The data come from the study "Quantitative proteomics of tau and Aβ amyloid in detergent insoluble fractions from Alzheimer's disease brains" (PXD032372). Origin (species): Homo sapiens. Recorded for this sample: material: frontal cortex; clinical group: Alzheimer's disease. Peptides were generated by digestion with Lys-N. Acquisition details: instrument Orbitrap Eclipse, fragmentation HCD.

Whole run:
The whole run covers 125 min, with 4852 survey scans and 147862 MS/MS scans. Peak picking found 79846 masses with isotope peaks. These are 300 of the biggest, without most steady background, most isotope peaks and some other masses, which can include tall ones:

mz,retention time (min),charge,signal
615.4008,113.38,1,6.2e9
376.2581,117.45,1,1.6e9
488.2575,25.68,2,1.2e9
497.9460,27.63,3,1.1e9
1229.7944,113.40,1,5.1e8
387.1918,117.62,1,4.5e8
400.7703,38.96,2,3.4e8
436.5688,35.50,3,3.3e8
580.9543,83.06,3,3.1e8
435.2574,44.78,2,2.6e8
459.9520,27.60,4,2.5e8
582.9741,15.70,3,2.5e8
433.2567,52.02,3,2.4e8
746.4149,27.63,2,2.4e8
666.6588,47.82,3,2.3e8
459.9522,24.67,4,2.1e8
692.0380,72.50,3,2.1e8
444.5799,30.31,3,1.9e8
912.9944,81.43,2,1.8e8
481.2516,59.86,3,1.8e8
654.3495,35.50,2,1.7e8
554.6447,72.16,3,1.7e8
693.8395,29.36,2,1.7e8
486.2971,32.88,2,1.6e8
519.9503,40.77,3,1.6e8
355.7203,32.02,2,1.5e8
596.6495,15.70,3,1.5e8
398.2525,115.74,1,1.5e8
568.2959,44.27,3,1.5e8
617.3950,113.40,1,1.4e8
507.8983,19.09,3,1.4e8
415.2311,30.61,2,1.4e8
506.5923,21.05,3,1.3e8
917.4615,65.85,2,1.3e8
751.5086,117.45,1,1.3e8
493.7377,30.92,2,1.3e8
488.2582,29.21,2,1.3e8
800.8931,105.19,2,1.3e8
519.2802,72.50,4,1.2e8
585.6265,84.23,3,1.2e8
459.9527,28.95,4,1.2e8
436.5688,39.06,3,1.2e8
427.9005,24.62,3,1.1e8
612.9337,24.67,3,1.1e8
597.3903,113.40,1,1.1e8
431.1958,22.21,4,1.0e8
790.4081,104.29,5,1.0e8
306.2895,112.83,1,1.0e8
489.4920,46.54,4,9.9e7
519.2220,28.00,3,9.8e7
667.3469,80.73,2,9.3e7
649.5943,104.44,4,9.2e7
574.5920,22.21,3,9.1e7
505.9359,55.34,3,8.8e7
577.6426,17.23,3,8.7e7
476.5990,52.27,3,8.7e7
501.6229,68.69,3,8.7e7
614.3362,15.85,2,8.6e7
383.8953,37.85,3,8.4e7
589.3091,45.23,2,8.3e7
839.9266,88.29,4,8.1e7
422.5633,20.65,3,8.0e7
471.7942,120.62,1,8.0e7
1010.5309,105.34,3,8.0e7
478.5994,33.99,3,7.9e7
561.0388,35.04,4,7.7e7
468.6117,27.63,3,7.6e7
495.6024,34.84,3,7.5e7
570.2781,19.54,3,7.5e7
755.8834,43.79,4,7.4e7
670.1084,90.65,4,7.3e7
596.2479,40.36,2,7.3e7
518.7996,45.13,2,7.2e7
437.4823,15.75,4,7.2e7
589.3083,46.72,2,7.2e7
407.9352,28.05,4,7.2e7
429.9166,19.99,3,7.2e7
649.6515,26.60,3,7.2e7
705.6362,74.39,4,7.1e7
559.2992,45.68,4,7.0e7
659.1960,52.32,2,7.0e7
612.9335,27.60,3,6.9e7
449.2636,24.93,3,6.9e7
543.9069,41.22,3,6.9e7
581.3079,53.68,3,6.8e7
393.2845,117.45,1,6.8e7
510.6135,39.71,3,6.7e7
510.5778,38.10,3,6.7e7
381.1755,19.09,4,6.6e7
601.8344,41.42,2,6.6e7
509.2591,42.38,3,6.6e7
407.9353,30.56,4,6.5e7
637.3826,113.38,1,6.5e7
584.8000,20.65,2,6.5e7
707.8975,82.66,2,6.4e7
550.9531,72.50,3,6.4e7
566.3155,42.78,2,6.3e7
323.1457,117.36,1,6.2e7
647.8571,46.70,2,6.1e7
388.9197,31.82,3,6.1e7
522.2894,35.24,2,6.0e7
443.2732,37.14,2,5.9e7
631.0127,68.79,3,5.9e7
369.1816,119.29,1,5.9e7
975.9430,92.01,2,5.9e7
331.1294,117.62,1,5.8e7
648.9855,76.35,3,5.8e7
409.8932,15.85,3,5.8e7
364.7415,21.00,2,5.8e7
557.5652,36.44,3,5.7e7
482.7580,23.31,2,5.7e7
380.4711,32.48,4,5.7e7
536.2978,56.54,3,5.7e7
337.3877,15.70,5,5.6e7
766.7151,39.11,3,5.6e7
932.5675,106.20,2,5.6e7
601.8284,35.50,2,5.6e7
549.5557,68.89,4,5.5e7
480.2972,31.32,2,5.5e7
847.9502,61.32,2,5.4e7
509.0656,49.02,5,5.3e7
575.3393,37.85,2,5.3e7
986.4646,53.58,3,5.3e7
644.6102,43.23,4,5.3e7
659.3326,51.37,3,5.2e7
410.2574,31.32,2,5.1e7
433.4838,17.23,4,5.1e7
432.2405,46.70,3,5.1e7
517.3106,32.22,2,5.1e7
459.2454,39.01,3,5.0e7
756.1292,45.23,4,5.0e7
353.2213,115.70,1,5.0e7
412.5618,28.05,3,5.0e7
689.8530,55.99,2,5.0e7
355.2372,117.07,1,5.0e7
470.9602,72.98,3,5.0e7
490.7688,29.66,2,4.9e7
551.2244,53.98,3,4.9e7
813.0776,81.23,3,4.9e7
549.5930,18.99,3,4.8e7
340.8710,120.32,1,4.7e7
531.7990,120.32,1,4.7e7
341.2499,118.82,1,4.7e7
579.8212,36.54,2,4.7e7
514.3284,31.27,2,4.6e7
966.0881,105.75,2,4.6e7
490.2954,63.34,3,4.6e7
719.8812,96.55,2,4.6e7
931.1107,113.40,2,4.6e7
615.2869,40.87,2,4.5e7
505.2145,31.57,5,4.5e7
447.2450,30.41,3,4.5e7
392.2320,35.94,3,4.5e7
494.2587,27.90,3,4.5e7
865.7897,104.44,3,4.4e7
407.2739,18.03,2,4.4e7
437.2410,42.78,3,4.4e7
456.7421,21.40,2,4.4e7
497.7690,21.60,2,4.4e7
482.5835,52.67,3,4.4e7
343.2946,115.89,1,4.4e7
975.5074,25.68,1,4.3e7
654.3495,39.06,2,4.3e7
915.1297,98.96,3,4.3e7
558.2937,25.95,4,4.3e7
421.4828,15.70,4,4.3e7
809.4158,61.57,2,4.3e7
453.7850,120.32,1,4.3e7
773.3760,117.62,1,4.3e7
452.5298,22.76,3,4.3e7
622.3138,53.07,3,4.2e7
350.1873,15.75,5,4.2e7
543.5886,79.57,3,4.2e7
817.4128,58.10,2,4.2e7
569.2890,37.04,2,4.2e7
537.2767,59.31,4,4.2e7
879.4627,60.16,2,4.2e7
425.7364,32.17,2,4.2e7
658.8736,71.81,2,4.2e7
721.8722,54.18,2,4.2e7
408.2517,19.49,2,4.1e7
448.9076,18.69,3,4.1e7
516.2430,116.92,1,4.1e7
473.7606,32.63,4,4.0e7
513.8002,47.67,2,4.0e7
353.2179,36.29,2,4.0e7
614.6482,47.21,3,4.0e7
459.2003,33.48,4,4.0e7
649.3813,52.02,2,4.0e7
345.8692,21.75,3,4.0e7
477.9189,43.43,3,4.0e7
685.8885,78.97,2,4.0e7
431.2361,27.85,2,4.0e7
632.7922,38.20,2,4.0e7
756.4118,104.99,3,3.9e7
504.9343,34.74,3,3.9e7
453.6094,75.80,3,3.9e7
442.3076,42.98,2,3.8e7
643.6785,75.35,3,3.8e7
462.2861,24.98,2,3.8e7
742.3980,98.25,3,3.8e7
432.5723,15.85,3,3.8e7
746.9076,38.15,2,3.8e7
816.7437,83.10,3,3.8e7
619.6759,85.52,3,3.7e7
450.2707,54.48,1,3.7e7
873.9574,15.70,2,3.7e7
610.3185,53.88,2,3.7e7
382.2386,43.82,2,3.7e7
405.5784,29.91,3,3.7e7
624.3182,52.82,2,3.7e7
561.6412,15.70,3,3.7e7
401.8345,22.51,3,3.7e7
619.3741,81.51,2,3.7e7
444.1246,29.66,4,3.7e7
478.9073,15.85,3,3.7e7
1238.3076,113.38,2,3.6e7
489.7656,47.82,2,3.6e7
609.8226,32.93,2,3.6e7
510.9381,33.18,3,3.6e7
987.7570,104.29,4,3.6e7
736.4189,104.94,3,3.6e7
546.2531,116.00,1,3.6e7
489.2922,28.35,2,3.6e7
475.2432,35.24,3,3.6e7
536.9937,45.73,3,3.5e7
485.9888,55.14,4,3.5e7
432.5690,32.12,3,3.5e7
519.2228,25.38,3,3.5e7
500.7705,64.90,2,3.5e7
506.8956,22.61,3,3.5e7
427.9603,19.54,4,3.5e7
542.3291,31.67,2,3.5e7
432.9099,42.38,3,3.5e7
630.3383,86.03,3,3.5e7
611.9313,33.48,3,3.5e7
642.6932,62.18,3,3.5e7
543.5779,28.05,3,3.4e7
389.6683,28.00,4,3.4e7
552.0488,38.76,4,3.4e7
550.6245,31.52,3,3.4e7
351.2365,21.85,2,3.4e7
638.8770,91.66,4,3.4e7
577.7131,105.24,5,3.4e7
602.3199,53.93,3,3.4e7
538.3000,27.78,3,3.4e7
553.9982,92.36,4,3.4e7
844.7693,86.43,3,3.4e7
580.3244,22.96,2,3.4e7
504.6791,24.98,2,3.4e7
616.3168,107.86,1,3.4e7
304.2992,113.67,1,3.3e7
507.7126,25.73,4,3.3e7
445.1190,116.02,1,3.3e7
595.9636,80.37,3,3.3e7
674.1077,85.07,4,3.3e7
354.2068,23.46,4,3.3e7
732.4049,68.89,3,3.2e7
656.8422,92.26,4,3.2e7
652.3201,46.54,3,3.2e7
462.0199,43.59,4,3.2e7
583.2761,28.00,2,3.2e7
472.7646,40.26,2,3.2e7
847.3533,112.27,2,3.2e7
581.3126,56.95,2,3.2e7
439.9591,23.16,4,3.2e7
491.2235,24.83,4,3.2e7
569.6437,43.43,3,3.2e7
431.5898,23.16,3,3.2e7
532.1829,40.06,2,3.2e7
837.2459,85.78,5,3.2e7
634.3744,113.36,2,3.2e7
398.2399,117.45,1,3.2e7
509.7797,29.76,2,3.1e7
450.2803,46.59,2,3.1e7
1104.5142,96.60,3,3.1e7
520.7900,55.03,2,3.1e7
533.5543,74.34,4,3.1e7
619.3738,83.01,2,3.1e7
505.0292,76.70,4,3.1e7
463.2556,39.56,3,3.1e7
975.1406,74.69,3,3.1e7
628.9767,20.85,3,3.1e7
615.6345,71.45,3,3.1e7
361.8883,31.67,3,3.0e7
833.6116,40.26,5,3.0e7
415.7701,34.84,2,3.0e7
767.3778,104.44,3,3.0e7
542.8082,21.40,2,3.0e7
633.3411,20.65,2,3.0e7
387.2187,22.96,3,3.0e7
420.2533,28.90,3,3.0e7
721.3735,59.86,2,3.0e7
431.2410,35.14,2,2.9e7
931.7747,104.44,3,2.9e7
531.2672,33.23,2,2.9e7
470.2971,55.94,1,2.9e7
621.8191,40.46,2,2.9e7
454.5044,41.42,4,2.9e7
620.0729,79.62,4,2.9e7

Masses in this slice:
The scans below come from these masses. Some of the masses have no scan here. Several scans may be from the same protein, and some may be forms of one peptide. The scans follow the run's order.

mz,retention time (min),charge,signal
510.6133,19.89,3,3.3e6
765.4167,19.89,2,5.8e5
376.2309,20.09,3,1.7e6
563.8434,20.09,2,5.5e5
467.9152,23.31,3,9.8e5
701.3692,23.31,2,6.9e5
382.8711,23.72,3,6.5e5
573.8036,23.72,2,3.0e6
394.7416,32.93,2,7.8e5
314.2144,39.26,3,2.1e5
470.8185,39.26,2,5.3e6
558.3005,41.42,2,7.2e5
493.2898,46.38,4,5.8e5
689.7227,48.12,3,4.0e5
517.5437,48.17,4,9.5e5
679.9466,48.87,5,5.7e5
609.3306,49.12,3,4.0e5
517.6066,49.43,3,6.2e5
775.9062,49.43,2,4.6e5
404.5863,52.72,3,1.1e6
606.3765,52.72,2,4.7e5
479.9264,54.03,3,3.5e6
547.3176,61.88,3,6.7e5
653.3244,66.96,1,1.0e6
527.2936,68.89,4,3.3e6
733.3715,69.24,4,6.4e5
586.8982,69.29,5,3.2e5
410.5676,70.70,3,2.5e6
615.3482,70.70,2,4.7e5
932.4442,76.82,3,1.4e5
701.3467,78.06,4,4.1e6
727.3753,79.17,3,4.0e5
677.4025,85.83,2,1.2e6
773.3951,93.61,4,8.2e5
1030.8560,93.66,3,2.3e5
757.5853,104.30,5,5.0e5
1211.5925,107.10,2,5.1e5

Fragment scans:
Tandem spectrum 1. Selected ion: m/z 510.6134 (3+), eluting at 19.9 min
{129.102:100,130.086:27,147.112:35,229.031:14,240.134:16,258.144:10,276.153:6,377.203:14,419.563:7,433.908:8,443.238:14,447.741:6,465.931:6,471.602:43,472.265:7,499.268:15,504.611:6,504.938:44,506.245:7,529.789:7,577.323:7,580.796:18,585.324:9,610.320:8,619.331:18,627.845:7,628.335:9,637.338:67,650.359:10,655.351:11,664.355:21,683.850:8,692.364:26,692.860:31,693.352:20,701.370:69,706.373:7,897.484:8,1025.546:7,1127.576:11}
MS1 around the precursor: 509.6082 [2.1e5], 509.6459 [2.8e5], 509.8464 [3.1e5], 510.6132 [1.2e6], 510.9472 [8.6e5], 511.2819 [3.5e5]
Interpretation: KQLERQQLETEK
Assignment confidence: confident, 99%
From: Ezrin (EZR, P15311)
Assignments:
129.10 → y1-H2O
130.09 → y1-NH3
147.11 → y1
240.13 → b2-NH3
258.14 → y2-H2O
276.15 → y2
377.20 → y3
447.74 → b7-NH3++
504.61 → precursor-H2O+++
504.94 → precursor-NH3+++
506.25 → y4
577.32 → b9++
580.80 → y9++
619.33 → y5
627.85 → b10++
628.34 → y10-H2O++
637.34 → y10++
683.85 → b11-NH3++
692.36 → b11++
692.86 → y11-NH3++
701.37 → y11++

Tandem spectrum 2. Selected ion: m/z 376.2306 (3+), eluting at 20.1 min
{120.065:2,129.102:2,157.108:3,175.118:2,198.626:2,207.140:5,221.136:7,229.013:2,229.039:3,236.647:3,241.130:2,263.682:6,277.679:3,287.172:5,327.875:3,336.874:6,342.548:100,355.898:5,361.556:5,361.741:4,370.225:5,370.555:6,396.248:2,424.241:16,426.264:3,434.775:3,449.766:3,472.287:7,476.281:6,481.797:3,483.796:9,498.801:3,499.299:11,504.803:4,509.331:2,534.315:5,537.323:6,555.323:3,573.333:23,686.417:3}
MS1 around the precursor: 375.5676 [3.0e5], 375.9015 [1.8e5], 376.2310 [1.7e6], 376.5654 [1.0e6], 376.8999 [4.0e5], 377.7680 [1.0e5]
Interpretation: RRQLPVTRT
Assignment confidence: confident, 99%
From: F-actin-capping protein subunit alpha-2 (CAPZA2, P47755) (or a close relative)
Assignments:
120.07 → y1
157.11 → b2++
221.14 → b3++
277.68 → b4++
287.17 → y5++
370.23 → precursor-H2O+++
370.56 → precursor-NH3+++
424.24 → b3-NH3
426.26 → b7++
476.28 → y4
537.32 → b4-NH3
555.32 → y5-H2O
573.33 → y5
686.42 → y6

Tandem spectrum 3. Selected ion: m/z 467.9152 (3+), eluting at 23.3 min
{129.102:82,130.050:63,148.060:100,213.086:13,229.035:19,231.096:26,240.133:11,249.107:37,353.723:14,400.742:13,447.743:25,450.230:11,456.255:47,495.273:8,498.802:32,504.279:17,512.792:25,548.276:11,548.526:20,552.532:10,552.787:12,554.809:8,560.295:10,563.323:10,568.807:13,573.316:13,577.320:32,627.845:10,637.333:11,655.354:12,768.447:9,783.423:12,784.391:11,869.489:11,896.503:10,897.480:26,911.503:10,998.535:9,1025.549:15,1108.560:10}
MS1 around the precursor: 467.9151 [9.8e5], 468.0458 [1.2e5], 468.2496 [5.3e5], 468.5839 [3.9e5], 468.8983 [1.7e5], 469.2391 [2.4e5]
Relative to scan 1, the neutral mass is about 128.09 Da lighter. Recurring here: scan 1's b9++ and b10++. Moved by the same mass: that scan's y2 to 148.06 (y1 here), y3 to 249.11 (y2 here).
Interpretation: KQLERQQLETE
Assignment confidence: confident, 99%
From: Ezrin (EZR, P15311)
Assignments:
130.05 → y1-H2O
148.06 → y1
231.10 → y2-H2O
240.13 → b2-NH3
249.11 → y2
447.74 → b7-NH3++
456.26 → b7++
504.28 → b8-NH3++
512.79 → b8++
568.81 → b9-NH3++
577.32 → b9++
627.85 → b10++
911.50 → b7

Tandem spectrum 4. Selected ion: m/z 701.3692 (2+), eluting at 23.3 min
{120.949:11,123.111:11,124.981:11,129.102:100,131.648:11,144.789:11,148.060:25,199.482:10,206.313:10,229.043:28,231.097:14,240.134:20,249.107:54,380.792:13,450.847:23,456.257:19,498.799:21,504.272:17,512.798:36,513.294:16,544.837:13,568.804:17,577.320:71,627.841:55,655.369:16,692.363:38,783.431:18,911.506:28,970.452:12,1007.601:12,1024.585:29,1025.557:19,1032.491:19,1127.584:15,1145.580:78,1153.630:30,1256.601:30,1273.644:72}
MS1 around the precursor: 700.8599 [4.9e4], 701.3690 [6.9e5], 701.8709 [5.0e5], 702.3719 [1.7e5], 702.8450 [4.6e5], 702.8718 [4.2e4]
The same neutral mass as scan 3, at another charge and at about the same time. Shared peaks include that scan's b7, b7++, b8++, b9++, b10++, y1 and y2.
Interpretation: KQLERQQLETE
Assignment confidence: confident, 99%
From: Ezrin (EZR, P15311)
Assignments:
148.06 → y1
231.10 → y2-H2O
240.13 → b2-NH3
249.11 → y2
456.26 → b7++
512.80 → b8++
568.80 → b9-NH3++
577.32 → b9++
627.84 → b10++
692.36 → precursor-H2O++
911.51 → b7
1024.59 → b8
1032.49 → y8
1127.58 → y9-H2O
1145.58 → y9
1153.63 → b9
1256.60 → y10-NH3
1273.64 → y10

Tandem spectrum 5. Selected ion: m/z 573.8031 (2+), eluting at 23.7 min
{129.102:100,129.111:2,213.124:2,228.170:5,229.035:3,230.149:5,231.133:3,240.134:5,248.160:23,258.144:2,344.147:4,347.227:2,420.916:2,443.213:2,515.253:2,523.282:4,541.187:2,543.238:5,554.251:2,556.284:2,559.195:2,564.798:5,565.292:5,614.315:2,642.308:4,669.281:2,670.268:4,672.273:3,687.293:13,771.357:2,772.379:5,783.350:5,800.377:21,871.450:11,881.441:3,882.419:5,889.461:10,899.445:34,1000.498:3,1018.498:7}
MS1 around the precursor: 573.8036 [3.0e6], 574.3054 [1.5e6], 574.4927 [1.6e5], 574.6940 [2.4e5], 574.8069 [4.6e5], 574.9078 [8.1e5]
Interpretation: KEAQDDLVKT
Assignment confidence: confident, 99%
From: Ezrin (EZR, P15311)
Assignments:
228.17 → internal VK
230.15 → a2
231.13 → y2-NH3
240.13 → b2-H2O
248.16 → y2
258.14 → b2
344.15 → b6++
347.23 → y3
443.21 → internal DDLV
554.25 → b5-H2O
564.80 → precursor-H2O++
565.29 → precursor-NH3++
669.28 → b6-H2O
670.27 → b6-NH3
687.29 → b6
772.38 → a7
783.35 → b7-NH3
800.38 → b7
871.45 → y8-H2O
881.44 → b8-H2O
882.42 → b8-NH3
889.46 → y8
899.45 → b8
1000.50 → y9-H2O
1018.50 → y9

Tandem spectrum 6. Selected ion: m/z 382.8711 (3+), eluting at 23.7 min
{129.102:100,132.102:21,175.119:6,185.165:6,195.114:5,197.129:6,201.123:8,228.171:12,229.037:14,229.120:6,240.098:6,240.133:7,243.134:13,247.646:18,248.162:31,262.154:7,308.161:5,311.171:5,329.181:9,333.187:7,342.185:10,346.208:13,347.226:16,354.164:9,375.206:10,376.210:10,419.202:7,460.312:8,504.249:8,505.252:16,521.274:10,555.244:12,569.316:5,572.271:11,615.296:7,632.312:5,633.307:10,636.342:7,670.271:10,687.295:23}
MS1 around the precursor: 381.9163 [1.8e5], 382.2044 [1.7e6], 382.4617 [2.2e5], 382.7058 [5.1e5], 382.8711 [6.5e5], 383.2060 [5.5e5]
Same neutral mass as scan 5, in a different charge state and at about the same time. The peaks in common include scan 5's b6, y2 and y3.
Interpretation: KEAQDDLVKT
Assignment confidence: confident, 99%
From: Ezrin (EZR, P15311)
Assignments:
229.12 → b4++
240.13 → b2-H2O
248.16 → y2
311.17 → b3-H2O
329.18 → b3
347.23 → y3
460.31 → y4
555.24 → b5-NH3
572.27 → b5
670.27 → b6-NH3
687.30 → b6

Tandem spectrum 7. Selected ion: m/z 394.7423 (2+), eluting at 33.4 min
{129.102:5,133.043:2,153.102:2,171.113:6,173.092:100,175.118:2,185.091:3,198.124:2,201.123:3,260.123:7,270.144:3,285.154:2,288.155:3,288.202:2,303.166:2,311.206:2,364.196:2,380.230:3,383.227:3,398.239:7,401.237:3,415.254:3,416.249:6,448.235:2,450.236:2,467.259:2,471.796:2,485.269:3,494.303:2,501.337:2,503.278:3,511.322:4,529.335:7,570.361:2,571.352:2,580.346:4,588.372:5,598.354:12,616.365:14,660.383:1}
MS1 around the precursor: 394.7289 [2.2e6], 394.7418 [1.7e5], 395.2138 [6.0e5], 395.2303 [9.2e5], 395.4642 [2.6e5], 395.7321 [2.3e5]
Interpretation: unassigned

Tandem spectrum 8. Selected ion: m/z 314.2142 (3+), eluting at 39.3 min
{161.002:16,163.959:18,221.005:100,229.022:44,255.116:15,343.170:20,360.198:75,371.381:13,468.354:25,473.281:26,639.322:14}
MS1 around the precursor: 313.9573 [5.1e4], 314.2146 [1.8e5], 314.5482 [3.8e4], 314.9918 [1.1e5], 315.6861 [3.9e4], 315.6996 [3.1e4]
Interpretation: KLILIARN
Assignment confidence: probable, 90%
From: 4-aminobutyrate aminotransferase, mitochondrial (ABAT, P80404)
Assignments:
343.17 → y3-NH3
360.20 → y3
468.35 → b4
473.28 → y4

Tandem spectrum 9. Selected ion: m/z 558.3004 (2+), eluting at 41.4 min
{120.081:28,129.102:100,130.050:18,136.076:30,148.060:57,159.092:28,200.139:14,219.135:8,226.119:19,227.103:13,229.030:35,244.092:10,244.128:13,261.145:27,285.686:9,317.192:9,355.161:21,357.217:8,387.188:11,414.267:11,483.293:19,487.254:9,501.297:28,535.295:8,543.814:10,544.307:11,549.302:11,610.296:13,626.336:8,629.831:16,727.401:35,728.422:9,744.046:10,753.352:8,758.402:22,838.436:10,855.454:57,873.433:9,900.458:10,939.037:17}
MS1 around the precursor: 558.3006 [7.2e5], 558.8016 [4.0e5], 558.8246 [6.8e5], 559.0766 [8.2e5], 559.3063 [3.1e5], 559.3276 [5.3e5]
Interpretation: KTLASPEQLE
Assignment confidence: confident, 99%
From: TSC22 domain family protein 3 (TSC22D3, Q99576)
Assignments:
130.05 → y1-H2O
148.06 → y1
261.15 → y2
355.16 → internal PEQ
414.27 → b4
483.29 → b5-H2O
501.30 → b5
549.30 → precursor-H2O++
727.40 → b7
838.44 → b8-NH3
855.45 → b8

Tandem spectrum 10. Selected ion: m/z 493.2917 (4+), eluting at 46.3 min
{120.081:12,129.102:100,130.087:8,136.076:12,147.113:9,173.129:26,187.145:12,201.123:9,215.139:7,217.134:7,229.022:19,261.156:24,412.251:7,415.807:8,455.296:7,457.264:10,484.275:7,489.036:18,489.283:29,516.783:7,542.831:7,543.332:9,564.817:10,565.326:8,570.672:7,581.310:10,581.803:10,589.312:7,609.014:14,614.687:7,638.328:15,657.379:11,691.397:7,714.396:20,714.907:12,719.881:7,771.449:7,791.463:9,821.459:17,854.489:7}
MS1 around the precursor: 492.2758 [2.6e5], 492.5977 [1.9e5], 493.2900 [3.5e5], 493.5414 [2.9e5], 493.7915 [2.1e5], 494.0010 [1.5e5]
Interpretation: KSLTINGKEQLLRLDNK
Assignment confidence: probable, 90%
From: Isoform B of DnaJ homolog subfamily B member 6 (DNAJB6, O75190-2)
Assignments:
129.10 → y1-H2O
130.09 → y1-NH3
147.11 → y1
261.16 → y2
412.25 → b4-H2O
484.28 → internal EQLL
489.04 → precursor-NH3++++
489.28 → precursor-NH3++++ isotope
564.82 → y9++
570.67 → b15+++
614.69 → y16+++
657.38 → y11++
714.40 → y12++
821.46 → y14++

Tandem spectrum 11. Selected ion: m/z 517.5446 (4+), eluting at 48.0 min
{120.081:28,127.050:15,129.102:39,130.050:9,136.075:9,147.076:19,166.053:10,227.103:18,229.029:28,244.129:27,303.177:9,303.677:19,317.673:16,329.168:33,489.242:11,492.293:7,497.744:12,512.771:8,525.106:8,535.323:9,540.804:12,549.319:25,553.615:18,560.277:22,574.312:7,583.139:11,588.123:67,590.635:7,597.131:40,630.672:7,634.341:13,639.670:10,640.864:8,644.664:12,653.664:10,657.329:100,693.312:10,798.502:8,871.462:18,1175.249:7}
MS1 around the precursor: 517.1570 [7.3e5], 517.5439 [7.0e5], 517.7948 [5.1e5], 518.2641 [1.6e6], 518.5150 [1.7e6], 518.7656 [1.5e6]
Interpretation: KLKSELVANNVTLPAGEQR
Assignment confidence: probable, 90%
From: Lamina-associated polypeptide 2, isoforms beta/gamma (TMPO, P42167)
Assignments:
303.18 → y2
329.17 → y6++
489.24 → y4
492.29 → b9++
540.80 → b10-NH3++
549.32 → b10++
560.28 → y5
640.86 → b12-NH3++
657.33 → y6
798.50 → b7
871.46 → y8

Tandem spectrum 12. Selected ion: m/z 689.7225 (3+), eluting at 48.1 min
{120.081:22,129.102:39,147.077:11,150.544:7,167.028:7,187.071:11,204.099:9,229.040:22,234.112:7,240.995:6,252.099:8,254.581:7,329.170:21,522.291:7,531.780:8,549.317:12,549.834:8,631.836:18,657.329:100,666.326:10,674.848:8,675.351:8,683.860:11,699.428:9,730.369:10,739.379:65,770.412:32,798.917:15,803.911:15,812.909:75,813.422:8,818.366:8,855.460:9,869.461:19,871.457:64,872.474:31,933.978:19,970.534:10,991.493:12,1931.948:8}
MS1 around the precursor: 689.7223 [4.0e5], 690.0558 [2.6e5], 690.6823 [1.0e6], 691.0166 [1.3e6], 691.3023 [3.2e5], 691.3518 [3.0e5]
Same neutral mass as scan 11, at another charge and at about the same time. Shared peaks include scan 11's b10++, y6, y6++ and y8.
Interpretation: KLKSELVANNVTLPAGEQR
Assignment confidence: probable, 90%
From: Lamina-associated polypeptide 2, isoforms beta/gamma (TMPO, P42167)
Assignments:
329.17 → y6++
549.32 → b10++
657.33 → y6
699.43 → b6
770.41 → y7
871.46 → y8
970.53 → y9

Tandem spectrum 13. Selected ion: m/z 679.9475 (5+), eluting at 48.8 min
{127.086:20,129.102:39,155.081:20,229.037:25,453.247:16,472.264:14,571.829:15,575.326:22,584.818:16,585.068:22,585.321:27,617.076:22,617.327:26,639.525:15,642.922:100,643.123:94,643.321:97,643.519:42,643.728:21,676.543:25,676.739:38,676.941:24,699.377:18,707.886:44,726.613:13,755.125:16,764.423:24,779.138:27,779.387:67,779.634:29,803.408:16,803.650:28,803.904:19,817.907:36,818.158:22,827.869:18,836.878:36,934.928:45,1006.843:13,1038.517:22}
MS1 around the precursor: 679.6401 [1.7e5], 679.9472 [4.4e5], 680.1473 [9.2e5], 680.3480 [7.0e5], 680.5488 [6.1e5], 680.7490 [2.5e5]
Interpretation: KGPPDFSSDEEREPTPVLGSGAAAAGRSRAAVGR
Assignment confidence: possible, 60%
From: Lamina-associated polypeptide 2, isoforms beta/gamma (TMPO, P42167), if the peptide is right
Assignments:
453.25 → y15+++
472.26 → y16+++
571.83 → y12++
575.33 → y19+++
642.92 → y32^5
643.12 → y32^5 isotope
643.32 → y32^5 2nd isotope
643.52 → y32^5 3rd isotope
676.54 → precursor-NH3^5
676.74 → precursor-NH3^5 isotope
676.94 → precursor-NH3^5 2nd isotope
707.89 → y16++
764.42 → y17++
827.87 → b15-H2O++
836.88 → b15++
934.93 → b17++
1038.52 → y31+++

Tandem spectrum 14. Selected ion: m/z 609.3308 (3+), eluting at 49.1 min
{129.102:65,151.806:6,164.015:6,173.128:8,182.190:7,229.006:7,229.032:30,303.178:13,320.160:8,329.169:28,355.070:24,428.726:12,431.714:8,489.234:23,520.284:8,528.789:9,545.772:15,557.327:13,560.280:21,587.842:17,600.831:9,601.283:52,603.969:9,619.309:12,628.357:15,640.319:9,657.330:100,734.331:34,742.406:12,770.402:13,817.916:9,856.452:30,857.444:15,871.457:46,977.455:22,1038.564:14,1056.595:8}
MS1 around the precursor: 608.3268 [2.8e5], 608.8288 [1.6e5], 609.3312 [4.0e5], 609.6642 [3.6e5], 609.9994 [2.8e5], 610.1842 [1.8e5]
Compared with scan 12, the neutral mass is about 241.18 Da lighter. Shared peaks include that scan's y6, y6++, y7 and y8. Moved by the same mass, divided by the ion's charge: scan 12's b10++ to 428.73 (b8++ here).
Interpretation: KSELVANNVTLPAGEQR
Assignment confidence: confident, 99%
From: Lamina-associated polypeptide 2, isoforms beta/gamma (TMPO, P42167)
Assignments:
303.18 → y2
320.16 → y6-H2O++
329.17 → y6++
428.73 → b8++
489.23 → y4
520.28 → b10-NH3++
528.79 → b10++
557.33 → b5
560.28 → y5
628.36 → b6
657.33 → y6
742.41 → b7
770.40 → y7
817.92 → b16-NH3++
856.45 → b8
871.46 → y8
1038.56 → b10-H2O

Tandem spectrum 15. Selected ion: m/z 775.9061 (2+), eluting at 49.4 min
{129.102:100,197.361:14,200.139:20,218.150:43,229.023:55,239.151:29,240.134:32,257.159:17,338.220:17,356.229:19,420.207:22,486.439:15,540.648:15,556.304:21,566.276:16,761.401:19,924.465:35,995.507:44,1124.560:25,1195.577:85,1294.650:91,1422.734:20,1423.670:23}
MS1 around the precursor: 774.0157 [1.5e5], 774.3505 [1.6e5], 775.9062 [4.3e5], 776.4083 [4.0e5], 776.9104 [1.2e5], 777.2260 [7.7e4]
Interpretation: KQVAEAYEVLSDAK
Assignment confidence: confident, 99%
From: Isoform B of DnaJ homolog subfamily B member 6 (DNAJB6, O75190-2) (or a close relative)
Assignments:
129.10 → y1-H2O
200.14 → y2-H2O
218.15 → y2
239.15 → b2-H2O
240.13 → b2-NH3
257.16 → b2
338.22 → b3-H2O
356.23 → b3
420.21 → y4
556.30 → b5
761.40 → y7
924.47 → y8
995.51 → y9
1124.56 → y10
1195.58 → y11
1294.65 → y12
1422.73 → y13

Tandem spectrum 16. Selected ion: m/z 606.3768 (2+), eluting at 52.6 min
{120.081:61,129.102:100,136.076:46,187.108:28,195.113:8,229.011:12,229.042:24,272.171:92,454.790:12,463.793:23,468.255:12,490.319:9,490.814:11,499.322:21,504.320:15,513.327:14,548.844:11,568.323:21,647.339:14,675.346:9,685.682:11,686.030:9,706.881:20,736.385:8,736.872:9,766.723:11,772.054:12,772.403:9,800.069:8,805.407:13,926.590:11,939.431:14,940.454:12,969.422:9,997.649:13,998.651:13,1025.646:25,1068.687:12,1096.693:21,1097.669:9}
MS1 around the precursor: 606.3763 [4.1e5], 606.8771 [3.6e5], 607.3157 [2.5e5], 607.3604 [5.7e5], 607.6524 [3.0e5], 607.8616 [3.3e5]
Interpretation: KLRQSLLSVAP
Assignment confidence: probable, 90%
From: 4-aminobutyrate aminotransferase, mitochondrial (ABAT, P80404)
Assignments:
187.11 → y2
454.79 → b8-H2O++
463.79 → b8++
504.32 → b9-H2O++
513.33 → b9++
548.84 → b10++
997.65 → a9
998.65 → a9 isotope
1025.65 → b9
1068.69 → a10
1096.69 → b10

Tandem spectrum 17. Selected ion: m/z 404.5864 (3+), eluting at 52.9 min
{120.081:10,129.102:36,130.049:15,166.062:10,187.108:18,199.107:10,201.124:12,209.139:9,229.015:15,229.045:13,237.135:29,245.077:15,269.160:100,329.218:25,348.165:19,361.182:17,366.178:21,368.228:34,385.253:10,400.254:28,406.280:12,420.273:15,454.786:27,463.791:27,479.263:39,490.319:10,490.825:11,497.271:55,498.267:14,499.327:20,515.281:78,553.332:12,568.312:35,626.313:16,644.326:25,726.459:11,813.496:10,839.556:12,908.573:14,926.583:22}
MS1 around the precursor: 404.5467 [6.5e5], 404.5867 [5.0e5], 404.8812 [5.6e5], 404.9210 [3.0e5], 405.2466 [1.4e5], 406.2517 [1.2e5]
Interpretation: KLRQSLLSVAP
Assignment confidence: probable, 90%
From: 4-aminobutyrate aminotransferase, mitochondrial (ABAT, P80404)
Assignments:
187.11 → y2
420.27 → b7++
454.79 → b8-H2O++
463.79 → b8++
726.46 → b6
839.56 → b7
908.57 → b8-H2O
926.58 → b8
Likely interfering peptide: KSLADEAEVHL [z=3] - y2 269.16, b3 329.22, y3 368.23, b4 400.25, y4 497.27, b5 515.28, y5 568.31, b6 644.33

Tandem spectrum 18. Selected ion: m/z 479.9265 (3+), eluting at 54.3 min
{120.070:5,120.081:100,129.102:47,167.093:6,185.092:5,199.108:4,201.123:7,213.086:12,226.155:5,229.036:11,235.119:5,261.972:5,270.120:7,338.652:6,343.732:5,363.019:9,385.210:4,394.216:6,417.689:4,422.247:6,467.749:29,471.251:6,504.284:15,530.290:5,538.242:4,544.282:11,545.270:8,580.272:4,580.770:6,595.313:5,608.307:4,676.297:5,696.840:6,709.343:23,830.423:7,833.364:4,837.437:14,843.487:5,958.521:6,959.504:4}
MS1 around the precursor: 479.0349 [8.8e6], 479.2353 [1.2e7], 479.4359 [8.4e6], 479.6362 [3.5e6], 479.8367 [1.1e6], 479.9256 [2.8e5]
Interpretation: KFLDPKNRIC(cam)F
Assignment confidence: probable, 90%
From: F-actin-capping protein subunit alpha-2 (CAPZA2, P47755)
Assignments:
120.08 → Imm-F
185.09 → internal DP-CO
213.09 → internal DP
226.16 → internal PK
422.25 → b7++
467.75 → y7++
504.28 → b4
595.31 → y4
709.34 → y5
837.44 → y6
843.49 → b7

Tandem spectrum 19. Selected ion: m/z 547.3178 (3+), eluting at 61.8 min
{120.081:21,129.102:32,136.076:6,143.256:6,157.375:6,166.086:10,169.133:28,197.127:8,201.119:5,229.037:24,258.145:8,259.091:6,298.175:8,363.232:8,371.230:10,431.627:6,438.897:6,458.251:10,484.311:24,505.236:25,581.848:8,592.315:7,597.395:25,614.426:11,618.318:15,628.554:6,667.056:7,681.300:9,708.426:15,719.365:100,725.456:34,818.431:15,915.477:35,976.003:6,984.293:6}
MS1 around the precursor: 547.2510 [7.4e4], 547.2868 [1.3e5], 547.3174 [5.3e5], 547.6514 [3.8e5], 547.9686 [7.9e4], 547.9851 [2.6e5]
Interpretation: KELLLQPVTISRNE
Assignment confidence: confident, 99%
From: Actin-related protein 2/3 complex subunit 4 (ARPC4, P59998)
Assignments:
169.13 → internal PV-CO
197.13 → internal PV
258.15 → b2
298.18 → internal PVT
363.23 → b6++
371.23 → b3
458.25 → y8++
484.31 → b4
505.24 → y4
597.40 → b5
618.32 → y5
708.43 → b6-NH3
719.37 → y6
725.46 → b6
818.43 → y7
915.48 → y8

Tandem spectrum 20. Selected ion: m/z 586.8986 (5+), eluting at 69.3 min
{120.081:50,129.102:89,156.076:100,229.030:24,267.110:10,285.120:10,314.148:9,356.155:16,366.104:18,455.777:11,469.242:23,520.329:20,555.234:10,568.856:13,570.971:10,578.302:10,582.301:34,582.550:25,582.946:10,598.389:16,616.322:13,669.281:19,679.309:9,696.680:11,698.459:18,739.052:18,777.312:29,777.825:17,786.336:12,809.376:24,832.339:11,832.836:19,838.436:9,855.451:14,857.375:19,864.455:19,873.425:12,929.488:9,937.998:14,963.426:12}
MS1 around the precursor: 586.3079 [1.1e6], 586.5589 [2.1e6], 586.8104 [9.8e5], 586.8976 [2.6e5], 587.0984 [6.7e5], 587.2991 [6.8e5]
Interpretation: KKTVAGIIVEPIQSEGGDNHASDDFFR
Assignment confidence: probable, 90%
From: 4-aminobutyrate aminotransferase, mitochondrial (ABAT, P80404)
Assignments:
120.08 → Imm-F
129.10 → b2++
520.33 → b10++
568.86 → b11++
669.28 → y12++
698.46 → b7
777.31 → y14++
786.34 → y6
832.34 → y15-H2O++
832.84 → y15-NH3++
857.38 → y7

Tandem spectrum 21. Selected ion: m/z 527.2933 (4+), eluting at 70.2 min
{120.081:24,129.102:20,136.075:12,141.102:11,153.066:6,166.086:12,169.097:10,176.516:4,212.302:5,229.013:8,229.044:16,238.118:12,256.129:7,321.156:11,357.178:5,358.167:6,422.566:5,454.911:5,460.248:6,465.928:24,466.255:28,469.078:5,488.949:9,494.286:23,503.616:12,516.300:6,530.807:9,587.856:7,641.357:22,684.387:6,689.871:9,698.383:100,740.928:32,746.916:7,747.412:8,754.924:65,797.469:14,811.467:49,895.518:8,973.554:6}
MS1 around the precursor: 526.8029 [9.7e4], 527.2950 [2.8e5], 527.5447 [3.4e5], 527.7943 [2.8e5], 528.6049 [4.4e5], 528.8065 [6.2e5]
Interpretation: unidentified

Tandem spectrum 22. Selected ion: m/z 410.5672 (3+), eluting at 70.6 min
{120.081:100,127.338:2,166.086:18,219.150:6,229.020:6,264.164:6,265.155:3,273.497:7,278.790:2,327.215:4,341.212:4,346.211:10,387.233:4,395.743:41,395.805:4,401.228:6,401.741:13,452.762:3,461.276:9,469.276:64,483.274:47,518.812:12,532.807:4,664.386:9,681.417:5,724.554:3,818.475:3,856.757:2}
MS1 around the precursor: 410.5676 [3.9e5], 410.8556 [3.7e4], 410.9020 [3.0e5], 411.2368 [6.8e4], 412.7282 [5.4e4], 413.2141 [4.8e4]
Interpretation: (ac)-AARRALHFVF
Assignment confidence: probable, 90%
From: Glyoxalase domain-containing protein 4 (GLOD4, Q9HC38)
Assignments:
120.08 → Imm-F
166.09 → y1
265.16 → y2
341.21 → b6++
401.23 → b7-NH3++
483.27 → b8++
532.81 → b9++
664.39 → b6-NH3
681.42 → b6
818.48 → b7

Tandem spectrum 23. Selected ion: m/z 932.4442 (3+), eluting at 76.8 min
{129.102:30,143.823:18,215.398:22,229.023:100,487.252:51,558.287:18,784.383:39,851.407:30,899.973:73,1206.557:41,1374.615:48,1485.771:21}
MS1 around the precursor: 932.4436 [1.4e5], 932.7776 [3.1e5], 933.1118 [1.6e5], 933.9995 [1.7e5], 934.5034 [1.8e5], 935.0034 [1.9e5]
Interpretation: KFQSC(cam)LSPEEPAPESPQVPEAPGGSAV
Assignment confidence: possible, 60%
From: TSC22 domain family protein 3 (TSC22D3, Q99576), if the peptide is right
Assignments:
487.25 → y6
558.29 → y7
784.38 → y9
851.41 → b7
1206.56 → b10
1374.62 → b12

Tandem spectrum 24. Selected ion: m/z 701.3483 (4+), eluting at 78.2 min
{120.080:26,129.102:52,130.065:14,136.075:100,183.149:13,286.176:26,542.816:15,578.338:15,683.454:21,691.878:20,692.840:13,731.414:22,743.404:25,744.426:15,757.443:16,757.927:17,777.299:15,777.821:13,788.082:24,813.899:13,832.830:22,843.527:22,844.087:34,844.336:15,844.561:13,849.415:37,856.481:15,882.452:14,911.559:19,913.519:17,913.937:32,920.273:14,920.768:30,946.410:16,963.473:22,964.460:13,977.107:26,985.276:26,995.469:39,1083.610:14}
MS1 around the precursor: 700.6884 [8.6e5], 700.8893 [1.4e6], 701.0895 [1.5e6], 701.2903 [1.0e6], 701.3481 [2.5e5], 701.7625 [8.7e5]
Interpretation: KTVAGIIVEPIQSEGGDNHASDDFFR
Assignment confidence: possible, 60%
From: 4-aminobutyrate aminotransferase, mitochondrial (ABAT, P80404), if the peptide is right
Assignments:
120.08 → Imm-F
683.45 → b7
832.83 → y15-NH3++
911.56 → b9
946.41 → y17++

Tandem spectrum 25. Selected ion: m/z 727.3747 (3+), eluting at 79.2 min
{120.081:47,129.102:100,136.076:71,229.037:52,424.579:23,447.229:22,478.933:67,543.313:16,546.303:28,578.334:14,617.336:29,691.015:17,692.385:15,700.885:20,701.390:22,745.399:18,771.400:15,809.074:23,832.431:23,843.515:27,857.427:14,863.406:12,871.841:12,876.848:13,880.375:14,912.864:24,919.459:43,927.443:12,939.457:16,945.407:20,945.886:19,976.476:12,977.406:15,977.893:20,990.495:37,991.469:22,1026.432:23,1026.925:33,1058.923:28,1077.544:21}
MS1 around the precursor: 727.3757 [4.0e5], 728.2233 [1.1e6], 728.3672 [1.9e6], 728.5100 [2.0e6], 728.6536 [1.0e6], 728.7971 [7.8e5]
Interpretation: KLGNDFMGITLASSQAVSNAR
Assignment confidence: confident, 99%
From: Glyoxalase domain-containing protein 4 (GLOD4, Q9HC38)
Assignments:
120.08 → Imm-F
447.23 → y4
546.30 → y5
617.34 → y6
745.40 → y7
832.43 → y8
863.41 → b8
919.46 → y9
976.48 → b9
990.50 → y10
1077.54 → b10

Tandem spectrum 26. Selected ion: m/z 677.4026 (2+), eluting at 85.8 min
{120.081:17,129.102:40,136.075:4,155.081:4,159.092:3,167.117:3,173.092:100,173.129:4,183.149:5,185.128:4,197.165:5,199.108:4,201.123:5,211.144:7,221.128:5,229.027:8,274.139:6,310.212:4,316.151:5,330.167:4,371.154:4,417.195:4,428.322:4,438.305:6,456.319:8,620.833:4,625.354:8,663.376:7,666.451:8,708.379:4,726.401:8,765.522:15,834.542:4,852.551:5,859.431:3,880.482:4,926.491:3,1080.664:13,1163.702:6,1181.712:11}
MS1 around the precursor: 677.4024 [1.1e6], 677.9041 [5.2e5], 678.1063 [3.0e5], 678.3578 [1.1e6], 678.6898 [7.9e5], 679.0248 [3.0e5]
Interpretation: KILTPLVSLDTPG
Assignment confidence: confident, 99%
From: Glyoxalase domain-containing protein 4 (GLOD4, Q9HC38)
Assignments:
155.08 → y2-H2O
173.09 → y2
173.13 → internal SL-CO
183.15 → internal PL-CO
199.11 → internal TP
201.12 → internal SL
211.14 → internal PL
274.14 → y3
310.21 → internal PLV
316.15 → internal SLD
330.17 → internal LDT
371.15 → y4-H2O
417.20 → internal SLDT
428.32 → a4
438.31 → b4-H2O
456.32 → b4
625.35 → internal PLVSLD
666.45 → b6
765.52 → b7
834.54 → b8-H2O
852.55 → b8
880.48 → y9-H2O
1080.66 → b10
1163.70 → b11-H2O
1181.71 → b11

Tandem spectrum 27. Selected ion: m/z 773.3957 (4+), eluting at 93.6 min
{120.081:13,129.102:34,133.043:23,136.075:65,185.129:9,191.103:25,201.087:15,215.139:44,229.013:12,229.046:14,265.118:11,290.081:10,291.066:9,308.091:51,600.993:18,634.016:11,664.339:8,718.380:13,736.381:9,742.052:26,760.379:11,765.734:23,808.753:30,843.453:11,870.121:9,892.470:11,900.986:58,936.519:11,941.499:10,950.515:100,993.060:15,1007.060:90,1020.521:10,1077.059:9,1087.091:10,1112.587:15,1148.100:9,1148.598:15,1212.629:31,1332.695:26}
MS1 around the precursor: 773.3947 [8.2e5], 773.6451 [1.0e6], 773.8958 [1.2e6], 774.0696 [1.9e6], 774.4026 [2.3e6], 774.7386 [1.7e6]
Interpretation: KEELERQAVDQIKSQEQLAAELAEYTA
Assignment confidence: probable, 90%
From: Ezrin (EZR, P15311)
Assignments:
136.08 → Imm-Y
191.10 → y2
718.38 → b18+++
742.05 → b19+++
765.73 → b20+++
808.75 → b21+++
870.12 → b23+++
1020.52 → b17++
1077.06 → b18++
1112.59 → b19++
1148.10 → b20++
1148.60 → b20++ isotope
1212.63 → b21++

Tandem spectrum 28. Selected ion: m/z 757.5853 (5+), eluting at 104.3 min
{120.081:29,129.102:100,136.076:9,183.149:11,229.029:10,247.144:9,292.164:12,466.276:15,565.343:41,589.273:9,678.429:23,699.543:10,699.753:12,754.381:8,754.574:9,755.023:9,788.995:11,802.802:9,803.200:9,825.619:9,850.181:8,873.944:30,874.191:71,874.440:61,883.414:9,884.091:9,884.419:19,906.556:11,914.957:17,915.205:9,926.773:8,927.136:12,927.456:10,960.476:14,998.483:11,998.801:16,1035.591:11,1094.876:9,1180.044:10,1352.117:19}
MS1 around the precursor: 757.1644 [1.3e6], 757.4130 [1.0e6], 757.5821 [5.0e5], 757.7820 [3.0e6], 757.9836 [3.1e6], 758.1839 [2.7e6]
Interpretation: KYPLEEFVKENQQEEARC(cam)LEEVEDLIVKYR
Assignment confidence: probable, 90%
From: 4-aminobutyrate aminotransferase, mitochondrial (ABAT, P80404)
Assignments:
120.08 → Imm-F
136.08 → Imm-Y
292.16 → b2
466.28 → y3
565.34 → y4
678.43 → y5
884.09 → b21+++
884.42 → b21+++ isotope
906.56 → y7
998.48 → b24+++
1035.59 → y8
1094.88 → y26+++

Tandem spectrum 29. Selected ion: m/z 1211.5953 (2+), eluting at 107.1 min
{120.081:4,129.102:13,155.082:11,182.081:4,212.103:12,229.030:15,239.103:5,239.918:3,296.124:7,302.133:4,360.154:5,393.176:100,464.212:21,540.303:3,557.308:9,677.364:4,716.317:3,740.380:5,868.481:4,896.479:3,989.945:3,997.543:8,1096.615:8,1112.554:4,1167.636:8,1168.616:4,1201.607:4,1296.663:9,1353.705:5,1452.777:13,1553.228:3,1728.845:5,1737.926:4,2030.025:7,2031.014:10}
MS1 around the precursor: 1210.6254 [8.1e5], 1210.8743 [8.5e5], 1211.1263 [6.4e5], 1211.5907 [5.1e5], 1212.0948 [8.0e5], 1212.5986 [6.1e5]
Interpretation: KLEWPLTEVAEGVFETEAPGGY
Assignment confidence: confident, 99%
From: Glyoxalase domain-containing protein 4 (GLOD4, Q9HC38)
Assignments:
120.08 → Imm-F
155.08 → internal PG
182.08 → y1
212.10 → internal PGG
239.10 → y2
296.12 → y3
302.13 → internal TEA
393.18 → y4
464.21 → y5
540.30 → internal PLTEV
557.31 → b4
677.36 → b12++
868.48 → b7
997.54 → b8
1096.62 → b9
1112.55 → b21-NH3++
1167.64 → b10
1296.66 → b11
1353.71 → b12
1452.78 → b13
2030.03 → b18
2031.01 → b18 isotope

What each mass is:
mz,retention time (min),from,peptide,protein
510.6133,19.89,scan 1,KQLERQQLETEK,EZR
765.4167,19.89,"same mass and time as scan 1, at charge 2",KQLERQQLETEK,EZR
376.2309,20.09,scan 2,RRQLPVTRT,CAPZA2 (or a close relative)
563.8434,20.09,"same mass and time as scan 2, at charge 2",RRQLPVTRT,CAPZA2 (or a close relative)
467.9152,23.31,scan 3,KQLERQQLETE,EZR
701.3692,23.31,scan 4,KQLERQQLETE,EZR
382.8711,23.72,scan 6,KEAQDDLVKT,EZR
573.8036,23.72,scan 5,KEAQDDLVKT,EZR
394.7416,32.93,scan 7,unassigned,-
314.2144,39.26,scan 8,KLILIARN,ABAT
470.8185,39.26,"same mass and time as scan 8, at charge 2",KLILIARN,ABAT
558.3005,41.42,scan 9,KTLASPEQLE,TSC22D3
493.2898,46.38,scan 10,KSLTINGKEQLLRLDNK,DNAJB6
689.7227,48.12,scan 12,KLKSELVANNVTLPAGEQR,TMPO
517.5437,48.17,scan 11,KLKSELVANNVTLPAGEQR,TMPO
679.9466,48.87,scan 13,KGPPDFSSDEEREPTPVLGSGAAAAGRSRAAVGR (uncertain),"TMPO, if the peptide is right"
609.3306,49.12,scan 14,KSELVANNVTLPAGEQR,TMPO
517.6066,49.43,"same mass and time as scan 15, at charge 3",KQVAEAYEVLSDAK,DNAJB6 (or a close relative)
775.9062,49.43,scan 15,KQVAEAYEVLSDAK,DNAJB6 (or a close relative)
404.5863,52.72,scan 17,KLRQSLLSVAP,ABAT
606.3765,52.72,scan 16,KLRQSLLSVAP,ABAT
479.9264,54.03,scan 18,KFLDPKNRIC(cam)F,CAPZA2
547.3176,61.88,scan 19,KELLLQPVTISRNE,ARPC4
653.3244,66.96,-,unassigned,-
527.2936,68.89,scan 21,unassigned,-
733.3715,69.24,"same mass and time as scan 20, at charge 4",KKTVAGIIVEPIQSEGGDNHASDDFFR,ABAT
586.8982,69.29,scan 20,KKTVAGIIVEPIQSEGGDNHASDDFFR,ABAT
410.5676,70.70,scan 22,(ac)-AARRALHFVF,GLOD4
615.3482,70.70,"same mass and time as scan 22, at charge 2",(ac)-AARRALHFVF,GLOD4
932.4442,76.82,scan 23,KFQSC(cam)LSPEEPAPESPQVPEAPGGSAV (uncertain),"TSC22D3, if the peptide is right"
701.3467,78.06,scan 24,KTVAGIIVEPIQSEGGDNHASDDFFR (uncertain),"ABAT, if the peptide is right"
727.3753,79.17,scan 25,KLGNDFMGITLASSQAVSNAR,GLOD4
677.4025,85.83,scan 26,KILTPLVSLDTPG,GLOD4
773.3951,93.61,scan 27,KEELERQAVDQIKSQEQLAAELAEYTA,EZR
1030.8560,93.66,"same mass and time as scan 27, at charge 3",KEELERQAVDQIKSQEQLAAELAEYTA,EZR
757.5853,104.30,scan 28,KYPLEEFVKENQQEEARC(cam)LEEVEDLIVKYR,ABAT
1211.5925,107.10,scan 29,KLEWPLTEVAEGVFETEAPGGY,GLOD4

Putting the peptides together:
- Scans 1, 3, 4, 5, 6 and 27: 4 peptides of Ezrin (EZR, P15311). These scans cover residues 316-327, 400-426 and 450-459 of its 586 residues.
- Scans 2 and 18: 2 peptides of F-actin-capping protein subunit alpha-2 (CAPZA2, P47755). These scans cover residues 86-96 and 259-267 of its 286 residues. 1 of the peptides could also come from a close relative.
- Scans 8, 16, 17, 20 and 28: 4 peptides of 4-aminobutyrate aminotransferase, mitochondrial (ABAT, P80404). These scans cover residues 142-152, 252-281, 284-310 and 452-459 of its 500 residues. Scan 24 may belong here too.
- Scans 10 and 15: 2 peptides of Isoform B of DnaJ homolog subfamily B member 6 (DNAJB6, O75190-2). These scans cover residues 47-60 and 225-241 of its 241 residues. 1 of the peptides could also come from a close relative.
- Scans 11, 12 and 14: 2 peptides of Lamina-associated polypeptide 2, isoforms beta/gamma (TMPO, P42167). These scans cover residues 15-33 of its 454 residues. Scan 13 may belong here too.
- Scans 22, 25, 26 and 29: 4 peptides of Glyoxalase domain-containing protein 4 (GLOD4, Q9HC38). These scans cover residues 2-11, 96-138 and 239-251 of its 313 residues.